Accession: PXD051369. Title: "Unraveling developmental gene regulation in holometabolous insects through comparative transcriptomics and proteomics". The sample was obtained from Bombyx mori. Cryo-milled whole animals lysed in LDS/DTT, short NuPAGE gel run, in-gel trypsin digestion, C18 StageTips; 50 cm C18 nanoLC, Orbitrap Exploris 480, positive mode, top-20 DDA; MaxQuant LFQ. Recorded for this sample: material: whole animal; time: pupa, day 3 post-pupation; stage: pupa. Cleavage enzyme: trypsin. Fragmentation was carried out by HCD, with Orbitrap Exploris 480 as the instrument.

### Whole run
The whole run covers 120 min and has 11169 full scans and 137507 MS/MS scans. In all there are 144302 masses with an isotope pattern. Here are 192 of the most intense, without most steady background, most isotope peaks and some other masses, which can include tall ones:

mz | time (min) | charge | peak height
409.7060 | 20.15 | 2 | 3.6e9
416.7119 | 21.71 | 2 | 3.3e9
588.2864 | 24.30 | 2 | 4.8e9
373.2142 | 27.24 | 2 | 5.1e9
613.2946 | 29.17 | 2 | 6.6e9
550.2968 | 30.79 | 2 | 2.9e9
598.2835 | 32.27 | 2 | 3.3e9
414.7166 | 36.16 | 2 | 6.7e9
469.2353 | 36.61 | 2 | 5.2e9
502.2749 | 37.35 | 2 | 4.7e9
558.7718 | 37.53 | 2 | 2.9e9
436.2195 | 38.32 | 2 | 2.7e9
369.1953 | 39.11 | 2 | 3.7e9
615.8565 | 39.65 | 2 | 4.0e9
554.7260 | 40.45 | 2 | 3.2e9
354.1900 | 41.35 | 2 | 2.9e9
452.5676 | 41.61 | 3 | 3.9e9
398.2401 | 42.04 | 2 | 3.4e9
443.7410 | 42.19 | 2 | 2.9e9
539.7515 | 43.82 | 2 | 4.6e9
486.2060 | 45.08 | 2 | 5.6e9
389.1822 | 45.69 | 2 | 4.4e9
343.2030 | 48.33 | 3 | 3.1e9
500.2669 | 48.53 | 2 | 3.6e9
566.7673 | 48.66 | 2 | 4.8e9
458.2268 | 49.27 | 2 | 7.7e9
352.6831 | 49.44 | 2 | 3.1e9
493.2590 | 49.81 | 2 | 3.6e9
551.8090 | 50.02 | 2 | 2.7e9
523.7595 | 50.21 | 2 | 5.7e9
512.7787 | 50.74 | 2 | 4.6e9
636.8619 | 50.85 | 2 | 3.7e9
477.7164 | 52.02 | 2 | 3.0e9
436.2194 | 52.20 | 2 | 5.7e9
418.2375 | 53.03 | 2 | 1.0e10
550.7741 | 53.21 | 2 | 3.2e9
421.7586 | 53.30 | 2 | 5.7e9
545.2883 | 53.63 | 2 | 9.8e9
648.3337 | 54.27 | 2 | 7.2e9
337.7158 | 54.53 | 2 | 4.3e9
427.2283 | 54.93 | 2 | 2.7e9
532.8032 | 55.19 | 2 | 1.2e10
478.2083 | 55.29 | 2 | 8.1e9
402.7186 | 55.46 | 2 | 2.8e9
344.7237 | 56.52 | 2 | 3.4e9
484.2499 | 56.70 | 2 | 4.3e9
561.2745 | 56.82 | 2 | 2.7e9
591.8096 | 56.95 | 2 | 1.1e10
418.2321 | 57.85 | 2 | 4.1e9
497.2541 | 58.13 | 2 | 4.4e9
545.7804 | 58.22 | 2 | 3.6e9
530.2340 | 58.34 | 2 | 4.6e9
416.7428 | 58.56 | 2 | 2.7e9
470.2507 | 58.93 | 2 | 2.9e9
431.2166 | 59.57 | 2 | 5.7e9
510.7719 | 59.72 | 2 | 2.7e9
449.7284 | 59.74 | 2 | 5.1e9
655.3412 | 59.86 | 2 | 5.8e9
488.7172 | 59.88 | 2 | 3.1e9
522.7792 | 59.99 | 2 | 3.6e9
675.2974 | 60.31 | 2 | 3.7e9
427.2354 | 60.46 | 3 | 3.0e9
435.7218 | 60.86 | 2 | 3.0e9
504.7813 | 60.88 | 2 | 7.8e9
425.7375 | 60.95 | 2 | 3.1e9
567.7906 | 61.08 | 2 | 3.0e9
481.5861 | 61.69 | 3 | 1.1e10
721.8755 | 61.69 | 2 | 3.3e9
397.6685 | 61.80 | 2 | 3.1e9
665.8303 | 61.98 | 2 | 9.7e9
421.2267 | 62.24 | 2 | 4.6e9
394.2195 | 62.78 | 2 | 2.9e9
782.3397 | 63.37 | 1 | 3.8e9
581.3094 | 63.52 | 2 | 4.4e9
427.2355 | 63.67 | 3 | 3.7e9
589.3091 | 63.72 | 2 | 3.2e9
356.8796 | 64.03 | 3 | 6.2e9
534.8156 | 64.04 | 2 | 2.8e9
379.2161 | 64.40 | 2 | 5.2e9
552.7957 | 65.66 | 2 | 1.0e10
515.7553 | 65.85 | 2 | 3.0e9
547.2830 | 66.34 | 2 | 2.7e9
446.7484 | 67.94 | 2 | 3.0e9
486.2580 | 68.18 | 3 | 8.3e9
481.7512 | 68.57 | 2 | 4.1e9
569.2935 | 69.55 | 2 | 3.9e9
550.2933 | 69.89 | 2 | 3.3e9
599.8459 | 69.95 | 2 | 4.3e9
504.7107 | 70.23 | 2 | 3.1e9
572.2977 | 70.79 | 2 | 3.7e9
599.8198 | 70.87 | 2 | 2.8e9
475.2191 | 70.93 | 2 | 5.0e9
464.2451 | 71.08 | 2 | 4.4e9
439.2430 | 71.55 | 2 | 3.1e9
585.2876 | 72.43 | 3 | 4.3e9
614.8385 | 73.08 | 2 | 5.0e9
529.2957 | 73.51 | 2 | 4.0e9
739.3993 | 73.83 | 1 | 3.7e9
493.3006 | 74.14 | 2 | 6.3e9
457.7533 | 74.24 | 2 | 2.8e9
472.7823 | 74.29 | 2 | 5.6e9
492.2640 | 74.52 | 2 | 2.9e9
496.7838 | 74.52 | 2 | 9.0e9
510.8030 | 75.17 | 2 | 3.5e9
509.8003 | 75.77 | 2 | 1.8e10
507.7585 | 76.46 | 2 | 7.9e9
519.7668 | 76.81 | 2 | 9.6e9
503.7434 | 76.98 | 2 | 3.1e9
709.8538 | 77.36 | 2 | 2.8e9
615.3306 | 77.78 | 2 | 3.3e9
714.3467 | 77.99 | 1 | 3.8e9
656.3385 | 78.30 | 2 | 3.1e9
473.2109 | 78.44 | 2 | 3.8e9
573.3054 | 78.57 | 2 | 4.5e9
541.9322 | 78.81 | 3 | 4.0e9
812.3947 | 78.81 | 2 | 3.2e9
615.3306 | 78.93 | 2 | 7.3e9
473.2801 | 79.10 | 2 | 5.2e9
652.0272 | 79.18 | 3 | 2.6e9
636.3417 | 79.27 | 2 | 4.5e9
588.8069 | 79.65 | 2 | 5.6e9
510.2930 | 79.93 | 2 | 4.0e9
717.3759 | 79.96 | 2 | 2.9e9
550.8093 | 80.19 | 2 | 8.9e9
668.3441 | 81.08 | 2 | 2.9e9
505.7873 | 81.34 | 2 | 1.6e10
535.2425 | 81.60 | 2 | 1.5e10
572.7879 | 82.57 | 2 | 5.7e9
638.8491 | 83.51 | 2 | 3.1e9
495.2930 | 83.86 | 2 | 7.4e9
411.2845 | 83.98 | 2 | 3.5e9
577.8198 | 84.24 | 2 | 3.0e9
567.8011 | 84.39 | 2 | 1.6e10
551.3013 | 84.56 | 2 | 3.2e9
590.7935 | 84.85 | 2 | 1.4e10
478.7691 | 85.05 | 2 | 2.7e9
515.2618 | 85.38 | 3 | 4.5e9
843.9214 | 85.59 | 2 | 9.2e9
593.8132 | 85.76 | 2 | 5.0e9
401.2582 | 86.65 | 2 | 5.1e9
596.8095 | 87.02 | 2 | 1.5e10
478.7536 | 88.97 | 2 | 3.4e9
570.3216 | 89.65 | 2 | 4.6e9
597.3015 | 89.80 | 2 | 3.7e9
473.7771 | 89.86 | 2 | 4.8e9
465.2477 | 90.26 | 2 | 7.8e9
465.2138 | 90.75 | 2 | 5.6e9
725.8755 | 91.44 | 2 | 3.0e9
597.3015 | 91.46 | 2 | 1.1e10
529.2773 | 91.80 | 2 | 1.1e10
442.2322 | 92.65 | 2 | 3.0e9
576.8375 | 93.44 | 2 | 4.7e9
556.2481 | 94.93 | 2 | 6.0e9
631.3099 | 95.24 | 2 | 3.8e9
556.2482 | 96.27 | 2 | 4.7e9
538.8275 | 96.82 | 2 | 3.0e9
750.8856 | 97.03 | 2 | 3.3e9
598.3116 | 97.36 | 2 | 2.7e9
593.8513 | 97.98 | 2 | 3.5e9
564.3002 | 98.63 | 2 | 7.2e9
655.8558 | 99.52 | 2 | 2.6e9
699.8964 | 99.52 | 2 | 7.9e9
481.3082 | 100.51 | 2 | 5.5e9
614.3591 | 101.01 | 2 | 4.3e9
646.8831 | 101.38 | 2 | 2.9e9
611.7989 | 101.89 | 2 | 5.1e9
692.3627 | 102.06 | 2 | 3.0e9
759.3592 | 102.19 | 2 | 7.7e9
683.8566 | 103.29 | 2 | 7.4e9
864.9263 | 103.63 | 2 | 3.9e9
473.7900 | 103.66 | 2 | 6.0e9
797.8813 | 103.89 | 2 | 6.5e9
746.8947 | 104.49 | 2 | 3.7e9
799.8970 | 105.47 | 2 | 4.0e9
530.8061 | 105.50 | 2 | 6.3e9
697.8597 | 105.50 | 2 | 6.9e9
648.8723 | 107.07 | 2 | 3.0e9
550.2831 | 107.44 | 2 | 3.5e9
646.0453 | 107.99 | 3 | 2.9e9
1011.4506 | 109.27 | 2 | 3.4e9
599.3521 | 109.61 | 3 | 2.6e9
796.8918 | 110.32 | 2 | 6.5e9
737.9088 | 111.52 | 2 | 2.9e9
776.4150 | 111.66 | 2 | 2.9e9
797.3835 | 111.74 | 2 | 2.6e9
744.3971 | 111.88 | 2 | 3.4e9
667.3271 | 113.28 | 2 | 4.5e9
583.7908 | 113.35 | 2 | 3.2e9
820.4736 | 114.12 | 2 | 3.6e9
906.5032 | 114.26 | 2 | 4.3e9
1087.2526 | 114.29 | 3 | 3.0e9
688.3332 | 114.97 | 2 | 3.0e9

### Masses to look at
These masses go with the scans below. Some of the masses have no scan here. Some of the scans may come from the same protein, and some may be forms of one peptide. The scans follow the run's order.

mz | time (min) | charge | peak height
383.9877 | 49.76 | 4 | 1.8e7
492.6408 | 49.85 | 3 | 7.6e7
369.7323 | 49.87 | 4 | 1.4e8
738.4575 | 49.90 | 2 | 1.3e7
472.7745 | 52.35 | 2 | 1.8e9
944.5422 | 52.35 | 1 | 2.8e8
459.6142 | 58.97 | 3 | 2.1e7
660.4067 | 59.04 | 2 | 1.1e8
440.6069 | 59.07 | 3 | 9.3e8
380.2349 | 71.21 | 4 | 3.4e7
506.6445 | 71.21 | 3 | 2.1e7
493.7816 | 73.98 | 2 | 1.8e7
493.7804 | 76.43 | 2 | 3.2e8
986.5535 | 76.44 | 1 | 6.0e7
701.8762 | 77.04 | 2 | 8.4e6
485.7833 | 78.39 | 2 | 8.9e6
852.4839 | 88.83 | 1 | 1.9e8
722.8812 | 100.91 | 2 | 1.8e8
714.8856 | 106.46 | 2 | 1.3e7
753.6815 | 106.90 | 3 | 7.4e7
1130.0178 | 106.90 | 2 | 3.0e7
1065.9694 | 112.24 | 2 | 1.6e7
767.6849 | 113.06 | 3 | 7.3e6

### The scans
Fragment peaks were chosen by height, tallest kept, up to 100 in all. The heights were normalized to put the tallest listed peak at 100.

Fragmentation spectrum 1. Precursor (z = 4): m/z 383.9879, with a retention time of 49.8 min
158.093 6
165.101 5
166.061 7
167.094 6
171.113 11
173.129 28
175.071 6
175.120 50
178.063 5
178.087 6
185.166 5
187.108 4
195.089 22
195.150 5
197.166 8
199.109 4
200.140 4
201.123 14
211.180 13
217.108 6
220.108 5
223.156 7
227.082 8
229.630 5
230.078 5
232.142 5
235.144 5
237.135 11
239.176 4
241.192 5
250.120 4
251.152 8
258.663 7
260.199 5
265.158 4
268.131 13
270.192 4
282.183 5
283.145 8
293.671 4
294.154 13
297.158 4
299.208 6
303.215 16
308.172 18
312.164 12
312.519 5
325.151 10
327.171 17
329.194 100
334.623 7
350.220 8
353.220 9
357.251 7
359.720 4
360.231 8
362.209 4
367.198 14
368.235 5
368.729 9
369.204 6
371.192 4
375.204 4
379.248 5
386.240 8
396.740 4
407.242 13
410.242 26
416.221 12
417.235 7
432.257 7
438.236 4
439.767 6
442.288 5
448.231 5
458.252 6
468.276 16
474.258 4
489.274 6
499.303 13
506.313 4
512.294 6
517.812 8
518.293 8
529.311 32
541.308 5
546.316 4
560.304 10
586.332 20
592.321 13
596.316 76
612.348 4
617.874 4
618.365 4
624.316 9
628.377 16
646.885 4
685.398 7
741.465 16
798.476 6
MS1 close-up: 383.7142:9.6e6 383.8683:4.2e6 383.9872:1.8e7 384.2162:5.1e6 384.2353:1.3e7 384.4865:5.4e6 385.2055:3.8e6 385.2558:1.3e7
Putative peptide: K[Carbamidomethyl]LSIVGHLVPEKR, tentative; [Carbamidomethyl]-KLSIVGHLVPEKR, doubtful
The fragments leave the site open.
Labelled peaks, taking the likeliest candidate: 158.093 y1-NH3, 175.120 y1, 265.158 y4++, 282.183 b2-NH3, 294.154 internal-VGH, 299.208 b2, 303.215 y2, 308.172 internal-GHL, 312.519 y8+++, 350.220 internal-HLV, 368.235 b3-H2O, 386.240 b3, 396.740 b7++, 407.242 internal-IVGH, 432.257 y3, 439.767 y7++, 468.276 y8++, 517.812 y9++, 529.311 y4, 617.874 y11++, 628.377 y5, 741.465 y6

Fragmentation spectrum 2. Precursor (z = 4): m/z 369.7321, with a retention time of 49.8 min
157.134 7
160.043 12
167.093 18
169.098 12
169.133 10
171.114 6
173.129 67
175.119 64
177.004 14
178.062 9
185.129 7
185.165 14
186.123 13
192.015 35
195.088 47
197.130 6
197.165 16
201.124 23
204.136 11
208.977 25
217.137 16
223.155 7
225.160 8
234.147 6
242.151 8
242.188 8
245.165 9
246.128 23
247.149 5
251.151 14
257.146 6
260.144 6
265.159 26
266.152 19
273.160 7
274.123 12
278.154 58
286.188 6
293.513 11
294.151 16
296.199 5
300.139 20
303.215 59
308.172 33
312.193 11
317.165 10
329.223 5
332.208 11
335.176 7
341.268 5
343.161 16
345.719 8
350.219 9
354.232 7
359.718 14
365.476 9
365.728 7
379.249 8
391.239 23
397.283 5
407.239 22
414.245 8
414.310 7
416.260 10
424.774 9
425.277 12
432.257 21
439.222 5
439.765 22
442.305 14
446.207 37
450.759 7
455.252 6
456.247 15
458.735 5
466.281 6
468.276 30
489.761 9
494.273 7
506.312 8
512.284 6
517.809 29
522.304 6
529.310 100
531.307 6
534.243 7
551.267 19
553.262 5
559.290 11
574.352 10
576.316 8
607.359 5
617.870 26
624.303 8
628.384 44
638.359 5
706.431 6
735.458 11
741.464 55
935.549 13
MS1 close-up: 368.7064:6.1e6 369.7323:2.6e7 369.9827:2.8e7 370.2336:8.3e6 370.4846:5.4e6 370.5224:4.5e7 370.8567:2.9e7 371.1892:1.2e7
Putative peptide: KLSIVGHLVPEKR, confident
Labelled peaks: 167.093 internal-GH-CO, 169.133 internal-VP-CO, 173.129 internal-LS-CO, 175.119 y1, 195.088 internal-GH, 197.130 internal-VP, 201.124 internal-LS, 223.155 internal-HL-CO, 225.160 b2-NH3, 242.188 b2, 251.151 internal-HL, 265.159 y4++, 286.188 y2-NH3, 293.513 y7+++, 303.215 y2, 308.172 internal-GHL, 312.193 b3-NH3, 329.223 b3, 350.219 internal-HLV, 359.718 b7-NH3++, 365.476 parent-NH3++++, 365.728 parent-NH3++++ M+1, 407.239 internal-IVGH, 414.245 y3-H2O, 414.310 a4, 416.260 b8-NH3++, 424.774 b8++, 425.277 b4-NH3, 432.257 y3, 439.765 y7++, 442.305 b4, 468.276 y8++, 512.284 y4-NH3, 517.809 y9++, 529.310 y4, 574.352 y10++, 617.870 y11++, 628.384 y5, 735.458 b7, 741.464 y6, 935.549 y8

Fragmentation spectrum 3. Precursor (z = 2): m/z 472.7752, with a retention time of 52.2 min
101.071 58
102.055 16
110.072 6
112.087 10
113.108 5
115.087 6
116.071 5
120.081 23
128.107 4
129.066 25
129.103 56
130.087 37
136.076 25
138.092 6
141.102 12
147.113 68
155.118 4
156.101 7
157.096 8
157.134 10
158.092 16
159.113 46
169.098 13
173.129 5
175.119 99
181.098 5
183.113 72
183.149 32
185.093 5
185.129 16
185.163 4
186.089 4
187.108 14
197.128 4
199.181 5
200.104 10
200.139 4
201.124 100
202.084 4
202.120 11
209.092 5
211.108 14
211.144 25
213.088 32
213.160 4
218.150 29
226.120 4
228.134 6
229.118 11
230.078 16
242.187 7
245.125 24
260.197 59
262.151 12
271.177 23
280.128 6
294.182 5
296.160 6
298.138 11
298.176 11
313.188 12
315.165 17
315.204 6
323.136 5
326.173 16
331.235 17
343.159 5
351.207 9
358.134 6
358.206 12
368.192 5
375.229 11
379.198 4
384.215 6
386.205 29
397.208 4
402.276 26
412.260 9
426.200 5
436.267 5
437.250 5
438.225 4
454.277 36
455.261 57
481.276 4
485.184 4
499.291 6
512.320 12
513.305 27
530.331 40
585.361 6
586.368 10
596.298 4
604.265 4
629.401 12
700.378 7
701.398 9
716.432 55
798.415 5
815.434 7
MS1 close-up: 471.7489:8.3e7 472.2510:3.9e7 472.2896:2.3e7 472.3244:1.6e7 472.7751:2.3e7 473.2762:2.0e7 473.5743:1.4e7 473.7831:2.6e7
Putative peptide: EVSVQALAK, confident
Labelled peaks: 101.071 imm. Q, 102.055 a1, 129.103 y1-H2O, 130.087 y1-NH3, 147.113 y1, 200.139 y2-H2O, 201.124 a2, 211.108 b2-H2O, 218.150 y2, 229.118 b2, 298.138 b3-H2O, 313.188 internal-QAL, 315.165 internal-SVQ, 315.204 y6++, 331.235 y3, 386.205 internal-SVQA, 397.208 b4-H2O, 402.276 y4, 513.305 y5-NH3, 530.331 y5, 629.401 y6, 716.432 y7

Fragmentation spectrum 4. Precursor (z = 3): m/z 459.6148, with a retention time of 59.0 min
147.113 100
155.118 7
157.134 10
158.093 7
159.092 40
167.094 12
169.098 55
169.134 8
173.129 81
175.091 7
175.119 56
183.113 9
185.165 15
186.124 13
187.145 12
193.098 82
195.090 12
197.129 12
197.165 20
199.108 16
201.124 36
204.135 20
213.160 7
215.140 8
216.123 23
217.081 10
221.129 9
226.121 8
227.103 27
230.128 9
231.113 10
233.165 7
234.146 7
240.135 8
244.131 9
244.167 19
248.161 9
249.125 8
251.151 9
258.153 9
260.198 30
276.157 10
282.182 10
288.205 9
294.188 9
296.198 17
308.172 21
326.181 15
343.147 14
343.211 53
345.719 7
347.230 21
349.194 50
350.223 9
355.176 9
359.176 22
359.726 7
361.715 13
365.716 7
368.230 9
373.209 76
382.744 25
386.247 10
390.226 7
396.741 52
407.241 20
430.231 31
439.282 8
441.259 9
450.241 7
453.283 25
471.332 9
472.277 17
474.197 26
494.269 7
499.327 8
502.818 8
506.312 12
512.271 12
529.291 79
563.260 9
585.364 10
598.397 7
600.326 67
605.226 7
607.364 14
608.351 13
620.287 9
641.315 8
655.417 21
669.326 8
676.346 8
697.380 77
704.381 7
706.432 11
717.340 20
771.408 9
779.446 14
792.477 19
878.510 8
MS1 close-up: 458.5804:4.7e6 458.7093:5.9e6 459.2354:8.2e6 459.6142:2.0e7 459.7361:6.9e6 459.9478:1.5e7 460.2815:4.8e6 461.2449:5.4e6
Putative peptide: K[Carbamidomethyl]LSIVGHLVPEK, fairly confident
Labelled peaks: 147.113 y1, 276.157 y2, 282.182 b2-NH3, 308.172 internal-GHL, 350.223 internal-HLV, 361.715 y6++, 368.230 b3-H2O, 373.209 y3, 390.226 y7++, 396.741 b7++, 407.241 internal-IVGH, 453.283 b8++, 471.332 a4, 472.277 y4, 499.327 b4, 502.818 b9++, 585.364 y5, 598.397 b5, 655.417 b6, 779.446 y7, 792.477 b7, 878.510 y8

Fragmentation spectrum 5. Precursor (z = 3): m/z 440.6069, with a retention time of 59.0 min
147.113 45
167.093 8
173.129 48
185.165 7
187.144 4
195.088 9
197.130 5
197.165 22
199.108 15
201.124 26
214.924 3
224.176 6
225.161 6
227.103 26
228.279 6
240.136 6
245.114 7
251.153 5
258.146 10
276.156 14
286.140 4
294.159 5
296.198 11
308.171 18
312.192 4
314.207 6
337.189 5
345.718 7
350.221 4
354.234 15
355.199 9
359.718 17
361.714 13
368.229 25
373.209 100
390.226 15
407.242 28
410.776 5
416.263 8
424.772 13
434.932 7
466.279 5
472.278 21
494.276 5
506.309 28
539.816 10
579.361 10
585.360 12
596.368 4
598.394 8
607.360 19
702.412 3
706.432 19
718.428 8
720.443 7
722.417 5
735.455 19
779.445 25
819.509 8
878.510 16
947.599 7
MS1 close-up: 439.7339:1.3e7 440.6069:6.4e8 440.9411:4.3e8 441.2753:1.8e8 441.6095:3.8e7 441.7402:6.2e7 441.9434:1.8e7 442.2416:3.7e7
Against scan 4, the neutral mass is about 57.02 Da lighter. The peaks in common include scan 4's y2, y3, y4, y5, y6++, y7, y7++ and y8. Moved by the same mass, divided by the ion's charge: that scan's b6 to 598.394, b7 to 735.455, b7++ to 368.229, b8++ to 424.772.
Putative peptide: KLSIVGHLVPEK, confident
Labelled peaks: 147.113 y1, 167.093 internal-GH-CO, 173.129 internal-LS-CO, 195.088 internal-GH, 197.130 internal-VP, 199.108 internal-PE-CO, 201.124 internal-LS, 224.176 b2-H2O, 225.161 b2-NH3, 227.103 internal-PE, 251.153 internal-HL, 258.146 y2-H2O, 276.156 y2, 294.159 internal-VGH, 296.198 internal-LSI-H2O, 308.171 internal-GHL, 312.192 b3-NH3, 314.207 internal-LSI, 350.221 internal-HLV, 355.199 y3-H2O, 359.718 b7-NH3++, 361.714 y6++, 368.229 b7++, 373.209 y3, 390.226 y7++, 407.242 internal-IVGH, 416.263 b8-NH3++, 424.772 b8++, 434.932 parent-NH3+++, 472.278 y4, 539.816 y10++, 585.360 y5, 598.394 b6, 718.428 b7-NH3, 722.417 y6, 735.455 b7, 779.445 y7, 878.510 y8, 947.599 b9

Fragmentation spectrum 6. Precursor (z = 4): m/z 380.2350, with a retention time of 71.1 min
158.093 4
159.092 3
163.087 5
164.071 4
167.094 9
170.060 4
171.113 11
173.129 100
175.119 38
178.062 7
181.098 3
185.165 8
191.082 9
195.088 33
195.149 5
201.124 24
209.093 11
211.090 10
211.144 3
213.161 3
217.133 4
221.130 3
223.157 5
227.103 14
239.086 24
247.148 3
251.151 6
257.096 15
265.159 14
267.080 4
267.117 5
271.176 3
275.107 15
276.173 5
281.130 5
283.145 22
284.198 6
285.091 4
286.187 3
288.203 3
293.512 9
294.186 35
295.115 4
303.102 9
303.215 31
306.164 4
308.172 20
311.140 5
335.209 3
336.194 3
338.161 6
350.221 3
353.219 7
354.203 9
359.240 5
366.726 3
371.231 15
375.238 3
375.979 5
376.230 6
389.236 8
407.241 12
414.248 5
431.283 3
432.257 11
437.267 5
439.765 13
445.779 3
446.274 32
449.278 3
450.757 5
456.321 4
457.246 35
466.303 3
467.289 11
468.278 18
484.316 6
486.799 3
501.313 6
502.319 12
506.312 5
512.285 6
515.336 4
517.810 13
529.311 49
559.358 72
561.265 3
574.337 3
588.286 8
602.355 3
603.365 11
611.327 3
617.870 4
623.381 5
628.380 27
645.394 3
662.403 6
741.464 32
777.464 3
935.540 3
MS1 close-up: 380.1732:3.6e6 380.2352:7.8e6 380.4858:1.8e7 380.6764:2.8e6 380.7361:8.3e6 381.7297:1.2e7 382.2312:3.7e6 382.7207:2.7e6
Against scan 2, the neutral mass is about 42.01 Da heavier. The peaks in common include scan 2's y5, y6, y7++, y7+++, y8, y8++, y9++ and y11++. Moved by the same mass, divided by the ion's charge: that scan's b2 to 284.198, b3 to 371.231, b4 to 484.316, b7 to 777.464, b8++ to 445.779.
Putative peptide: [Acetyl]-KLSIVGHLVPEKR, fairly confident
Labelled peaks: 158.093 y1-NH3, 171.113 b1, 175.119 y1, 265.159 y4++, 284.198 b2, 286.187 y2-NH3, 293.512 y7+++, 303.215 y2, 308.172 internal-GHL, 350.221 internal-HLV, 353.219 b3-H2O, 354.203 b3-NH3, 371.231 b3, 375.979 parent-NH3++++, 376.230 parent-NH3++++ M+1, 389.236 b7++, 407.241 internal-IVGH, 414.248 y3-H2O, 432.257 y3, 437.267 b8-NH3++, 439.765 y7++, 445.779 b8++, 456.321 a4, 466.303 b4-H2O, 467.289 b4-NH3, 468.278 y8++, 484.316 b4, 486.799 b9-NH3++, 512.285 y4-NH3, 517.810 y9++, 529.311 y4, 617.870 y11++, 623.381 b6-NH3, 628.380 y5, 741.464 y6, 777.464 b7, 935.540 y8

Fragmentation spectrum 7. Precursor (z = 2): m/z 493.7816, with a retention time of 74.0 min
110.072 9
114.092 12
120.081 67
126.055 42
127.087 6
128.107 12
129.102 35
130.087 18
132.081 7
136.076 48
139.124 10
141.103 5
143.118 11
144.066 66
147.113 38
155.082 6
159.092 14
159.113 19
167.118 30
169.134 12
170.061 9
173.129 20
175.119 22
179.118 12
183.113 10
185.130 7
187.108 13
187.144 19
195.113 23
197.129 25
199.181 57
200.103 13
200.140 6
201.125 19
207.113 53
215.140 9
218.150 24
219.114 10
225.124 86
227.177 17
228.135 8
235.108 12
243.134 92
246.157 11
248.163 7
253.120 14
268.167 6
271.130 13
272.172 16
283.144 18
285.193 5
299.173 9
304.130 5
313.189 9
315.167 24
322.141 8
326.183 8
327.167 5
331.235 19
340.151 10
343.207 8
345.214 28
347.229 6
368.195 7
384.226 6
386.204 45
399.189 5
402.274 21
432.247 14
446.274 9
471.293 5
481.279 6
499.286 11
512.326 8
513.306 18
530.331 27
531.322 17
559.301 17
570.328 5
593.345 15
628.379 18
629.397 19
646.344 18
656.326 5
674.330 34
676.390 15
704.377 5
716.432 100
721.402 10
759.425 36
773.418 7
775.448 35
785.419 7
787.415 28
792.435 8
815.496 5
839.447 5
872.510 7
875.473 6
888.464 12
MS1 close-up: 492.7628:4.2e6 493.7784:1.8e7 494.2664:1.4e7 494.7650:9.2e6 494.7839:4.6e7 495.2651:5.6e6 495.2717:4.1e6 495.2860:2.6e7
Against scan 3, the neutral mass is about 42.01 Da heavier. Recurring here: that scan's y1, y2, y3, y4, y5, y6 and y7. Shifted by that mass: scan 3's b2 to 271.130.
Putative peptide: [Acetyl]-EVSVQALAK, leaning
Labelled peaks: 129.102 y1-H2O, 130.087 y1-NH3, 144.066 a1, 147.113 y1, 200.140 y2-H2O, 201.125 y2-NH3, 218.150 y2, 243.134 a2, 253.120 b2-H2O, 271.130 b2, 299.173 internal-VQA, 313.189 internal-QAL, 315.167 internal-SVQ, 331.235 y3, 340.151 b3-H2O, 384.226 internal-QALA, 386.204 internal-SVQA, 402.274 y4, 513.306 y5-NH3, 530.331 y5, 629.397 y6, 656.326 b6, 716.432 y7, 815.496 y8

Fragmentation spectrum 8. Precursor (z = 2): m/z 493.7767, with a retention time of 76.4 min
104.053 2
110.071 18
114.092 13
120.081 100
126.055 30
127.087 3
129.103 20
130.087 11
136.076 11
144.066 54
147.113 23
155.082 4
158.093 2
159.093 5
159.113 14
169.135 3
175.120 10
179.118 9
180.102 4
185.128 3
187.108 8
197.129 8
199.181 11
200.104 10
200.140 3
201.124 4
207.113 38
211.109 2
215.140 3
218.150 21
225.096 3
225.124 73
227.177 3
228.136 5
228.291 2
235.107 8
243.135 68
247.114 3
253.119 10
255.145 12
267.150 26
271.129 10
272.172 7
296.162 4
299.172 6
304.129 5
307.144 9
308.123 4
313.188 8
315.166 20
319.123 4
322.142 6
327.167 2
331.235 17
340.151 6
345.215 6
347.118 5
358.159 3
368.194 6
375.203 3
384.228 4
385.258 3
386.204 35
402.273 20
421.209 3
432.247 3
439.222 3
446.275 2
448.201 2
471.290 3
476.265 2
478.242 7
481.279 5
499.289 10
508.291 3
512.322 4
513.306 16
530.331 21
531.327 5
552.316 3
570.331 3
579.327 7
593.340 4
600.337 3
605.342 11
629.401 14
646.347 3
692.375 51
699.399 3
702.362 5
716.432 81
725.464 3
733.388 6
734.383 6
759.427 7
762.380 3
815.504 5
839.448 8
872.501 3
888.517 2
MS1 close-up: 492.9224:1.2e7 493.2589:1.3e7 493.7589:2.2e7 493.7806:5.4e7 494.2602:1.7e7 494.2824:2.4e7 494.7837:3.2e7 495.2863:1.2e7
Relative to scan 3, the neutral mass is about 42.00 Da heavier. Shared peaks include scan 3's y1, y2, y3, y4, y5, y6 and y7.
Putative peptide: [Acetyl]-EVSVQALAK, fairly confident
Labelled peaks: 129.103 y1-H2O, 130.087 y1-NH3, 144.066 a1, 147.113 y1, 200.140 y2-H2O, 201.124 y2-NH3, 218.150 y2, 243.135 a2, 253.119 b2-H2O, 271.129 b2, 299.172 internal-VQA, 313.188 internal-QAL, 315.166 internal-SVQ, 331.235 y3, 340.151 b3-H2O, 358.159 b3, 384.228 internal-QALA, 386.204 internal-SVQA, 402.273 y4, 439.222 b4-H2O, 513.306 y5-NH3, 530.331 y5, 629.401 y6, 699.399 y7-NH3, 716.432 y7, 815.504 y8

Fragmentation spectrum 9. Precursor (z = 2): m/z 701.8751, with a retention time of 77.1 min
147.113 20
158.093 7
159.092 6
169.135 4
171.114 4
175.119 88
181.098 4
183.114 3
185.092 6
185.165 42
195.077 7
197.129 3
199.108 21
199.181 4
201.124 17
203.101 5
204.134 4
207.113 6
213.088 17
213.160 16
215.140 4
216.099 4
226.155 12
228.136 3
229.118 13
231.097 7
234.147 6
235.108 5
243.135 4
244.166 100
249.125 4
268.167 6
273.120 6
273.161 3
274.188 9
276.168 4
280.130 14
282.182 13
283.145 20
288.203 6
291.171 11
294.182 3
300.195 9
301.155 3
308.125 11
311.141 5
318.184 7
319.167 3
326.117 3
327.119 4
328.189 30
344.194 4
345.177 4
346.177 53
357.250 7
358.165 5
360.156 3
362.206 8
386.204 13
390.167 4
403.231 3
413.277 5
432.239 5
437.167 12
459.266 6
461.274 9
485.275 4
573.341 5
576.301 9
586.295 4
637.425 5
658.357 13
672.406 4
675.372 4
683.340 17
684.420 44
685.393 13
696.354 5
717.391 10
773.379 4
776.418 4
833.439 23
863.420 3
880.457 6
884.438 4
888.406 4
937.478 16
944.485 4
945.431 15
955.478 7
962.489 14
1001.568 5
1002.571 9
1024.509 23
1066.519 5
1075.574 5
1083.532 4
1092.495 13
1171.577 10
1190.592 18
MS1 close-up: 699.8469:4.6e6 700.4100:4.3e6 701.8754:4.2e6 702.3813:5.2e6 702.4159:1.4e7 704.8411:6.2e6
Putative peptide: VIDLEGTVDVQSK, confident
Labelled peaks: 147.113 y1, 185.165 a2, 213.160 b2, 234.147 y2, 300.195 a3, 328.189 b3, 344.194 y3-H2O, 345.177 y3-NH3, 358.165 internal-DLE, 362.206 y3, 461.274 y4, 576.301 y5, 675.372 y6, 776.418 y7, 833.439 y8, 944.485 y9-H2O, 962.489 y9, 1075.574 y10, 1190.592 y11

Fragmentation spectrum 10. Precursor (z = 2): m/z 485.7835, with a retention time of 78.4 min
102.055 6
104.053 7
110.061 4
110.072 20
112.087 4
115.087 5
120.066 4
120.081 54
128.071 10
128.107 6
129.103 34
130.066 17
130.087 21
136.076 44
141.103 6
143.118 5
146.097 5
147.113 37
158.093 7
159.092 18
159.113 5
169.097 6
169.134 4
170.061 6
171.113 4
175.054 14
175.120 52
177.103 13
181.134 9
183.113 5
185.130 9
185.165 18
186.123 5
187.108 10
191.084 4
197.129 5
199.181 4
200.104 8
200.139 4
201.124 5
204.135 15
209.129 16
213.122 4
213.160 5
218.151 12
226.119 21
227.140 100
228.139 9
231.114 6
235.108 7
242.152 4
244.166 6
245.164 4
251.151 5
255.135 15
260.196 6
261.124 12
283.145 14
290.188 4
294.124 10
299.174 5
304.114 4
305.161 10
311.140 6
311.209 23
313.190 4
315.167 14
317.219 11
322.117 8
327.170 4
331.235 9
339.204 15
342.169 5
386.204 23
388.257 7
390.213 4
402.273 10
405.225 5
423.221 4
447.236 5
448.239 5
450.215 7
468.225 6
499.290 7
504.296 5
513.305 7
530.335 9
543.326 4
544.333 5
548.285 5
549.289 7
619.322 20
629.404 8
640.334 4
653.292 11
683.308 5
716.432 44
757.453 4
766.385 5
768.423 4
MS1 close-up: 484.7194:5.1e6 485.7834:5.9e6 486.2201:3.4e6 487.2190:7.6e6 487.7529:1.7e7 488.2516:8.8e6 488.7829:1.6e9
Compared with scan 3, this peptide measures about 26.02 Da heavier. The peaks in common include scan 3's y1, y2, y3, y4, y5, y6 and y7. Shifted by that mass: scan 3's b2 to 255.135.
Putative peptide: [Delta:H(2)C(2)]-EVSVQALAK, fairly confident
Labelled peaks: 102.055 imm. E, 128.071 a1, 129.103 y1-H2O, 130.087 y1-NH3, 147.113 y1, 200.139 y2-H2O, 201.124 y2-NH3, 218.151 y2, 227.140 a2, 255.135 b2, 299.174 internal-VQA, 313.190 internal-QAL, 315.167 internal-SVQ, 331.235 y3, 342.169 b3, 386.204 internal-SVQA, 402.273 y4, 423.221 b4-H2O, 513.305 y5-NH3, 530.335 y5, 629.404 y6, 640.334 b6, 716.432 y7

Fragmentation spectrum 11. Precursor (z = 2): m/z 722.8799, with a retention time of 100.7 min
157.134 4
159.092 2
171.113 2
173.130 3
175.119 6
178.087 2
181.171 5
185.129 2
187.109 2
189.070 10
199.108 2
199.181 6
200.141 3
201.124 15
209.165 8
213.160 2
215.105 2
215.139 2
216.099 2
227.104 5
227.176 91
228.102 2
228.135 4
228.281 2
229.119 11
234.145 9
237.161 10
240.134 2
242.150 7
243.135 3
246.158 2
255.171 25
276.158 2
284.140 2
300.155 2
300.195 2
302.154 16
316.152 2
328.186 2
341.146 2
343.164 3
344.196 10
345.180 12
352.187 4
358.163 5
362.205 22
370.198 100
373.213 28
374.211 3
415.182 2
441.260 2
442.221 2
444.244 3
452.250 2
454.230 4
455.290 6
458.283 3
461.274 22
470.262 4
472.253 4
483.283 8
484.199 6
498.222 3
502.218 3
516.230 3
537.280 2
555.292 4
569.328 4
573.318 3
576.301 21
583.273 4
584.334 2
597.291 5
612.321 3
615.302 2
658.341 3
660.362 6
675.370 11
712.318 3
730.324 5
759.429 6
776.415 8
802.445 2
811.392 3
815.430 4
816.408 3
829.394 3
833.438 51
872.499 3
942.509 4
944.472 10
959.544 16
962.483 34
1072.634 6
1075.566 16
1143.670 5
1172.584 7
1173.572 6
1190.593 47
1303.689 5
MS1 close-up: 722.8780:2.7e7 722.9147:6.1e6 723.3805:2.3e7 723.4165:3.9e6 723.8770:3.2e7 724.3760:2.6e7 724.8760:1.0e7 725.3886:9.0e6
Compared with scan 9, the neutral mass is about 42.01 Da heavier. Shared peaks include scan 9's y4, y5, y6, y7, y8, y9, y10 and y11. Shifted by that mass: scan 9's b2 to 255.171, b3 to 370.198.
Putative peptide: [Acetyl]-VIDLEGTVDVQSK, leaning
Labelled peaks: 173.130 internal-TV-CO, 187.109 internal-VD-CO, 200.141 internal-VQ-CO, 201.124 internal-TV, 215.105 internal-VD, 215.139 internal-LE-CO, 216.099 internal-QS, 227.176 a2, 228.135 internal-VQ, 229.119 internal-ID, 234.145 y2, 237.161 b2-H2O, 243.135 internal-LE, 255.171 b2, 300.155 internal-LEG, 316.152 internal-TVD, 343.164 internal-DVQ, 344.196 y3-H2O, 345.180 y3-NH3, 352.187 b3-H2O, 358.163 internal-DLE, 362.205 y3, 370.198 b3, 415.182 internal-DLEG, 444.244 y4-NH3, 455.290 a4, 461.274 y4, 483.283 b4, 576.301 y5, 584.334 a5, 612.321 b5, 658.341 y6-NH3, 675.370 y6, 776.415 y7, 815.430 y8-H2O, 816.408 y8-NH3, 833.438 y8, 944.472 y9-H2O, 962.483 y9, 1075.566 y10, 1172.584 y11-H2O, 1173.572 y11-NH3, 1190.593 y11, 1303.689 y12

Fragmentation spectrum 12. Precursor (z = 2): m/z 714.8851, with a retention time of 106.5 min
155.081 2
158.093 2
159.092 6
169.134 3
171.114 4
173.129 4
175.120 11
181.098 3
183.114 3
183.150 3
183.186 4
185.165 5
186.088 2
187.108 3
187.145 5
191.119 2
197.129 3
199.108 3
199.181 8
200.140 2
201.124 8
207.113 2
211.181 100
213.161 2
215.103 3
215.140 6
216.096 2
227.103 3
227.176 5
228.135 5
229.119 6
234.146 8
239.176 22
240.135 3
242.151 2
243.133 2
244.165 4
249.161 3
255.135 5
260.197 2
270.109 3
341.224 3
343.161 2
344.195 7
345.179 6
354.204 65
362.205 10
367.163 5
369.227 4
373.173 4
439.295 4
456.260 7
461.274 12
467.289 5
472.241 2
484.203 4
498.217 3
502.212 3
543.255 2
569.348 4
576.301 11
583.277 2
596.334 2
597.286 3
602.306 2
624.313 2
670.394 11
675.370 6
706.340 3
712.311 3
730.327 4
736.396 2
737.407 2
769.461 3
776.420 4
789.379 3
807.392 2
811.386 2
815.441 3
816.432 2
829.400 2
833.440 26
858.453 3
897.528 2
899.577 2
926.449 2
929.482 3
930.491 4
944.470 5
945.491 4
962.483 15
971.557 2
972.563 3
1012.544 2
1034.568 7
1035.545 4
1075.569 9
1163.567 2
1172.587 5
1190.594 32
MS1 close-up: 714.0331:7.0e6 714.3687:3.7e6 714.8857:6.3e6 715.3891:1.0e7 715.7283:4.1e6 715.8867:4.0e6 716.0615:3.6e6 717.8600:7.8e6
Compared with scan 9, the neutral mass is about 26.02 Da heavier. Shared peaks include that scan's y4, y5, y6, y7, y8, y9, y10 and y11. Moved by the same mass: scan 9's b2 to 239.176, b3 to 354.204.
Putative peptide: [Delta:H(2)C(2)]-VIDLEGTVDVQSK, fairly confident
Labelled peaks: 173.129 internal-TV-CO, 183.114 internal-TV-H2O, 187.108 internal-VD-CO, 200.140 internal-VQ-CO, 201.124 internal-TV, 211.181 a2, 215.103 internal-VD, 215.140 internal-LE-CO, 228.135 internal-VQ, 229.119 internal-ID, 234.146 y2, 239.176 b2, 243.133 internal-LE, 343.161 internal-DVQ, 344.195 y3-H2O, 345.179 y3-NH3, 354.204 b3, 362.205 y3, 373.173 internal-GTVD, 439.295 a4, 461.274 y4, 467.289 b4, 576.301 y5, 596.334 b5, 675.370 y6, 736.396 b7-H2O, 776.420 y7, 833.440 y8, 944.470 y9-H2O, 962.483 y9, 1075.569 y10, 1172.587 y11-H2O, 1190.594 y11

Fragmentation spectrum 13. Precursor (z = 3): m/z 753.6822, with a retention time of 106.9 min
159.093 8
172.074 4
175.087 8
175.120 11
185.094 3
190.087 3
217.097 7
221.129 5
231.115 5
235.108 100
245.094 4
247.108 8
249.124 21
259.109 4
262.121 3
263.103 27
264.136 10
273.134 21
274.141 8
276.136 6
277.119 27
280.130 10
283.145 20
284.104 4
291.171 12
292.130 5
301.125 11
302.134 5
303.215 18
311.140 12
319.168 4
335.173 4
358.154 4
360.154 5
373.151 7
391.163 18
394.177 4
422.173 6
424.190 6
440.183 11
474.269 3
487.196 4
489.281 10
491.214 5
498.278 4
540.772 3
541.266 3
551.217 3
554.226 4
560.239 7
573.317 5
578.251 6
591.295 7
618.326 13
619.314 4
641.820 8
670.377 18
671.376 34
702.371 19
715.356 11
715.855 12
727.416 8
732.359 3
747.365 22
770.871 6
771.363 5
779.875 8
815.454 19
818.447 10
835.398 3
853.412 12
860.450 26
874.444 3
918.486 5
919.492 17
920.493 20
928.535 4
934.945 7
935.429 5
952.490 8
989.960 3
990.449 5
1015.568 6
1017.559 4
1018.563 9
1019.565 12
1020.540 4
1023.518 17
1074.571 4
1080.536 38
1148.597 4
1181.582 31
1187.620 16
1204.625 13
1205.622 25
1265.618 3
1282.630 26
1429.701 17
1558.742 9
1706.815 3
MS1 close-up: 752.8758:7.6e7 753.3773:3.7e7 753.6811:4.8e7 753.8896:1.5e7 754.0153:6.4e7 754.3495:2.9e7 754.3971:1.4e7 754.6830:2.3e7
Putative peptide: DFQYFEFTTGYLEEADRK, confident
Labelled peaks: 221.129 internal-FT-CO, 231.115 internal-FT-H2O, 235.108 a2, 245.094 b2-H2O, 249.124 internal-FT, 259.109 internal-FE-H2O, 263.103 b2, 264.136 internal-QY-CO, 276.136 internal-FQ, 277.119 internal-FE, 283.145 internal-YF-CO, 292.130 internal-QY, 303.215 y2, 311.140 internal-YF, 373.151 b3-H2O, 391.163 b3, 422.173 internal-YFE-H2O, 424.190 internal-FEF, 440.183 internal-YFE, 489.281 y4, 540.772 y9++, 554.226 b4, 591.295 y10++, 618.326 y5, 641.820 y11++, 715.356 y12++, 715.855 y12++ M+1, 747.365 y6, 770.871 y13-H2O++, 771.363 y13-NH3++, 779.875 y13++, 853.412 y14++, 860.450 y7, 934.945 y15++, 989.960 y16-H2O++, 990.449 y16-NH3++, 1023.518 y8, 1080.536 y9, 1181.582 y10, 1282.630 y11, 1429.701 y12, 1558.742 y13
Likely also present: NWGEVTFPPPFGR, charge 2, m/z 752.37; its peaks: 175.120 y1, 358.154 b3, 487.196 b4, 573.317 y5, 918.486 y8, 1017.559 y9

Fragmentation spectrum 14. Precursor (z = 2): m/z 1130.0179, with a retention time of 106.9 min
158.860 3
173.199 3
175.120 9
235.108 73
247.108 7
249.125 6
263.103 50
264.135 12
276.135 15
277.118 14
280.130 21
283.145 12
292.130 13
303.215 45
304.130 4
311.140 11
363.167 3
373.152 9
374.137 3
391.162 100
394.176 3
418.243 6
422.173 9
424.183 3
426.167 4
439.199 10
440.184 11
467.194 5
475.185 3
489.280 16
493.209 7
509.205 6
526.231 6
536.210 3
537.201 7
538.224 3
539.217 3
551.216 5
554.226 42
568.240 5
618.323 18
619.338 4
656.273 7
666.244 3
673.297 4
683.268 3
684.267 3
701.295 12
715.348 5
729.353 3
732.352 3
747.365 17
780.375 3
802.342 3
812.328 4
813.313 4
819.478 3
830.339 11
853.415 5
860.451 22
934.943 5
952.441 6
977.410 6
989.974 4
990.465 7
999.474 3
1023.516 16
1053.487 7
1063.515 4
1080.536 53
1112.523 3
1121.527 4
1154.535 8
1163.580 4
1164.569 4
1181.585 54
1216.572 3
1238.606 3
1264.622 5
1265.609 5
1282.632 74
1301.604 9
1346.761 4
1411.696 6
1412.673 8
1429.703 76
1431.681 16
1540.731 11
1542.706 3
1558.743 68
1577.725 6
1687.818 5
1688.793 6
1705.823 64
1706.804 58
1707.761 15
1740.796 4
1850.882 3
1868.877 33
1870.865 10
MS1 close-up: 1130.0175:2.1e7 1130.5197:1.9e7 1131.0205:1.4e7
The same neutral mass as scan 13, in a different charge state and at about the same time. Shared peaks include that scan's y9, y10, y11, y12, y12++, y13, y14++ and y15++.
Putative peptide: DFQYFEFTTGYLEEADRK, confident
Labelled peaks: 235.108 a2, 249.125 internal-FT, 263.103 b2, 264.135 internal-QY-CO, 276.135 internal-FQ, 277.118 internal-FE, 283.145 internal-YF-CO, 292.130 internal-QY, 303.215 y2, 311.140 internal-YF, 363.167 a3, 373.152 b3-H2O, 374.137 b3-NH3, 391.162 b3, 418.243 y3, 422.173 internal-YFE-H2O, 439.199 internal-FQY, 440.184 internal-YFE, 489.280 y4, 526.231 a4, 537.201 b4-NH3, 554.226 b4, 568.240 internal-QYFE, 618.323 y5, 673.297 a5, 684.267 b5-NH3, 701.295 b5, 715.348 y12++, 729.353 y6-H2O, 747.365 y6, 802.342 a6, 812.328 b6-H2O, 813.313 b6-NH3, 830.339 b6, 853.415 y14++, 860.451 y7, 934.943 y15++, 977.410 b7, 989.974 y16-H2O++, 990.465 y16-NH3++, 1023.516 y8, 1063.515 y9-NH3, 1080.536 y9, 1163.580 y10-H2O, 1181.585 y10, 1264.622 y11-H2O, 1265.609 y11-NH3, 1282.632 y11, 1411.696 y12-H2O, 1412.673 y12-NH3, 1429.703 y12, 1540.731 y13-H2O, 1558.743 y13, 1688.793 y14-NH3, 1705.823 y14, 1850.882 y15-H2O, 1868.877 y15

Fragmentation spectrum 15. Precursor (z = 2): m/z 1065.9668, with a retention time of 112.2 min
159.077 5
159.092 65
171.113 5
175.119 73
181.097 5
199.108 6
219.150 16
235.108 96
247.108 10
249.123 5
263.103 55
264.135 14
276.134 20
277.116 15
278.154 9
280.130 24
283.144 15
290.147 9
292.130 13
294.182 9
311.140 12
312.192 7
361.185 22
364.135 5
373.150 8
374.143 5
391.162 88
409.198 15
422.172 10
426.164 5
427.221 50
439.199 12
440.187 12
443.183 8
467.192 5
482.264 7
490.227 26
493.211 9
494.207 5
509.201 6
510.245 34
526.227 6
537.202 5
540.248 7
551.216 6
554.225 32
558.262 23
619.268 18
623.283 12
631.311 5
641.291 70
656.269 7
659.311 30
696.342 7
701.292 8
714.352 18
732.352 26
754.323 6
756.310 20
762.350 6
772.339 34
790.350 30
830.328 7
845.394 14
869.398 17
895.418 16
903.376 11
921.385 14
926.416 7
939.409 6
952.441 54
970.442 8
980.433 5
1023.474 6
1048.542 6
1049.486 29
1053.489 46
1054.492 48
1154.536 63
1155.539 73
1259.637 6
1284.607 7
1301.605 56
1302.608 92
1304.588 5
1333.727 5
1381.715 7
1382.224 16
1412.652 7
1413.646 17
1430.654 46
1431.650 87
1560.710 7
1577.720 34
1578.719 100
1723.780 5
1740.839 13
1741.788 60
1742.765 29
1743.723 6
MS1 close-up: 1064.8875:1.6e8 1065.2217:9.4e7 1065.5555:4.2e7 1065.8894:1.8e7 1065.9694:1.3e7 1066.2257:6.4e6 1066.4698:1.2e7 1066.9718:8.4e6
Compared with scan 14, this peptide measures about 128.10 Da lighter. Recurring here: scan 14's b2, b3, b4 and b5. Moved by the same mass: that scan's y3 to 290.147 (y2 here), y4 to 361.185 (y3 here), y5 to 490.227 (y4 here), y6 to 619.268 (y5 here), y7 to 732.352 (y6 here).
Putative peptide: DFQYFEFTTGYLEEADR, confident
Labelled peaks: 175.119 y1, 235.108 a2, 263.103 b2, 290.147 y2, 361.185 y3, 373.150 b3-H2O, 391.162 b3, 422.172 internal-YFE-H2O, 439.199 internal-FQY, 440.187 internal-YFE, 490.227 y4, 526.227 a4, 537.202 b4-NH3, 554.225 b4, 619.268 y5, 701.292 b5, 732.352 y6, 895.418 y7, 926.416 y15-NH3++, 952.441 y8, 1053.489 y9, 1054.492 y9 M+1, 1154.536 y10, 1155.539 y10 M+1, 1301.605 y11, 1430.654 y12, 1577.720 y13

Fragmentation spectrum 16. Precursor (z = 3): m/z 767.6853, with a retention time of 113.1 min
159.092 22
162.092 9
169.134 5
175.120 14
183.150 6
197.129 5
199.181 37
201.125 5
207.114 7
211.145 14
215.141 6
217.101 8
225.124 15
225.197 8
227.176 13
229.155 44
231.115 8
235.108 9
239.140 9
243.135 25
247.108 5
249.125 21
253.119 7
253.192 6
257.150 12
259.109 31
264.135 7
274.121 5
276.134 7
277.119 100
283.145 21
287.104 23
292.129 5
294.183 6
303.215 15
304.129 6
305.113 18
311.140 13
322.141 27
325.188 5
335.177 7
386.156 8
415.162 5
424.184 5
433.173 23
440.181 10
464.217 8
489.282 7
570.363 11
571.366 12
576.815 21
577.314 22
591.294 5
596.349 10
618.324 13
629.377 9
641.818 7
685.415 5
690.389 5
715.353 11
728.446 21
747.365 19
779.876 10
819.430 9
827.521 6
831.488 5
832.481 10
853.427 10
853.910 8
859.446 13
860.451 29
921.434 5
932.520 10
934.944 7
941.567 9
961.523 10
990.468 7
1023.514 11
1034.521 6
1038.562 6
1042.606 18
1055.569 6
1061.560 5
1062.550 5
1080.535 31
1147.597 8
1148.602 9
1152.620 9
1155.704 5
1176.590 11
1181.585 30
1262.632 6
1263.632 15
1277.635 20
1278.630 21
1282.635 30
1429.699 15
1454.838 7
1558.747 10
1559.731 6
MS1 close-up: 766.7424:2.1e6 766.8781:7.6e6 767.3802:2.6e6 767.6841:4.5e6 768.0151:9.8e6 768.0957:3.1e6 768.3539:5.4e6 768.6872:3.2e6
Compared with scan 13, this peptide measures about 42.01 Da heavier. The peaks in common include that scan's y10++, y11, y11++, y12, y12++, y13, y13++ and y15++. Shifted by that mass: that scan's b2 to 305.113, b3 to 433.173.
Putative peptide: [Acetyl]-DFQYFEFTTGYLEEADRK, leaning
Labelled peaks: 277.119 a2, 287.104 b2-H2O, 303.215 y2, 304.129 internal-TGY-H2O, 305.113 b2, 322.141 internal-TGY, 415.162 b3-H2O, 433.173 b3, 440.181 internal-YFE, 489.282 y4, 591.294 y10++, 618.324 y5, 641.818 y11++, 715.353 y12++, 747.365 y6, 779.876 y13++, 860.451 y7, 934.944 y15++, 990.468 y16-NH3++, 1023.514 y8, 1080.535 y9, 1181.585 y10, 1282.635 y11, 1429.699 y12, 1558.747 y13

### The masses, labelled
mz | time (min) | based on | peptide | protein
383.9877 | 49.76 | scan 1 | K[Carbamidomethyl]LSIVGHLVPEKR (only a guess) | Apolipophorins (A0A8R2AHC4), if the peptide is right
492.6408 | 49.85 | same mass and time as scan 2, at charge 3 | KLSIVGHLVPEKR | Apolipophorins (A0A8R2AHC4)
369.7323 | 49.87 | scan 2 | KLSIVGHLVPEKR | Apolipophorins (A0A8R2AHC4)
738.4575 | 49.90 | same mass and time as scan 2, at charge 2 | KLSIVGHLVPEKR | Apolipophorins (A0A8R2AHC4)
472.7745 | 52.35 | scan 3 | EVSVQALAK | Apolipophorins (A0A8R2AHC4)
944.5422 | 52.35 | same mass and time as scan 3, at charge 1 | EVSVQALAK | Apolipophorins (A0A8R2AHC4)
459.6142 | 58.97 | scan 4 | K[Carbamidomethyl]LSIVGHLVPEK | Apolipophorins (A0A8R2AHC4)
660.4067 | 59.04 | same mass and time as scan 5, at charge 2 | KLSIVGHLVPEK | Apolipophorins (A0A8R2AHC4)
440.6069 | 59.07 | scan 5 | KLSIVGHLVPEK | Apolipophorins (A0A8R2AHC4)
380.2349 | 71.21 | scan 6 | [Acetyl]-KLSIVGHLVPEKR | Apolipophorins (A0A8R2AHC4)
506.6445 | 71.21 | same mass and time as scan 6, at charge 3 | [Acetyl]-KLSIVGHLVPEKR | Apolipophorins (A0A8R2AHC4)
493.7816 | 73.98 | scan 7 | [Acetyl]-EVSVQALAK (uncertain) | Apolipophorins (A0A8R2AHC4), if the peptide is right
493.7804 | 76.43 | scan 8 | [Acetyl]-EVSVQALAK | Apolipophorins (A0A8R2AHC4)
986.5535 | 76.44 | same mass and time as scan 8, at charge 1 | [Acetyl]-EVSVQALAK | Apolipophorins (A0A8R2AHC4)
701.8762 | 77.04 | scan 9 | VIDLEGTVDVQSK | Apolipophorins (A0A8R2AHC4)
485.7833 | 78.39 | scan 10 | [Delta:H(2)C(2)]-EVSVQALAK | Apolipophorins (A0A8R2AHC4)
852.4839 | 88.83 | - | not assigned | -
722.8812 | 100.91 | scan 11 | [Acetyl]-VIDLEGTVDVQSK (uncertain) | Apolipophorins (A0A8R2AHC4), if the peptide is right
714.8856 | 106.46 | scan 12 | [Delta:H(2)C(2)]-VIDLEGTVDVQSK | Apolipophorins (A0A8R2AHC4)
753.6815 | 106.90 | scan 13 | DFQYFEFTTGYLEEADRK | Apolipophorins (A0A8R2AHC4)
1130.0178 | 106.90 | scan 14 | DFQYFEFTTGYLEEADRK | Apolipophorins (A0A8R2AHC4)
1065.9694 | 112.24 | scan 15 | DFQYFEFTTGYLEEADR | Apolipophorins (A0A8R2AHC4)
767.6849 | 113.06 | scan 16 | [Acetyl]-DFQYFEFTTGYLEEADRK (uncertain) | Apolipophorins (A0A8R2AHC4), if the peptide is right

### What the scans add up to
- Scans 2, 3, 4, 5, 6, 8, 9, 10, 12, 13, 14 and 15: 6 peptides of Apolipophorins (A0A8R2AHC4). These scans cover residues 2279-2291 and 2308-2346 of its 3317 residues. Scans 1, 7, 11 and 16 may belong here too.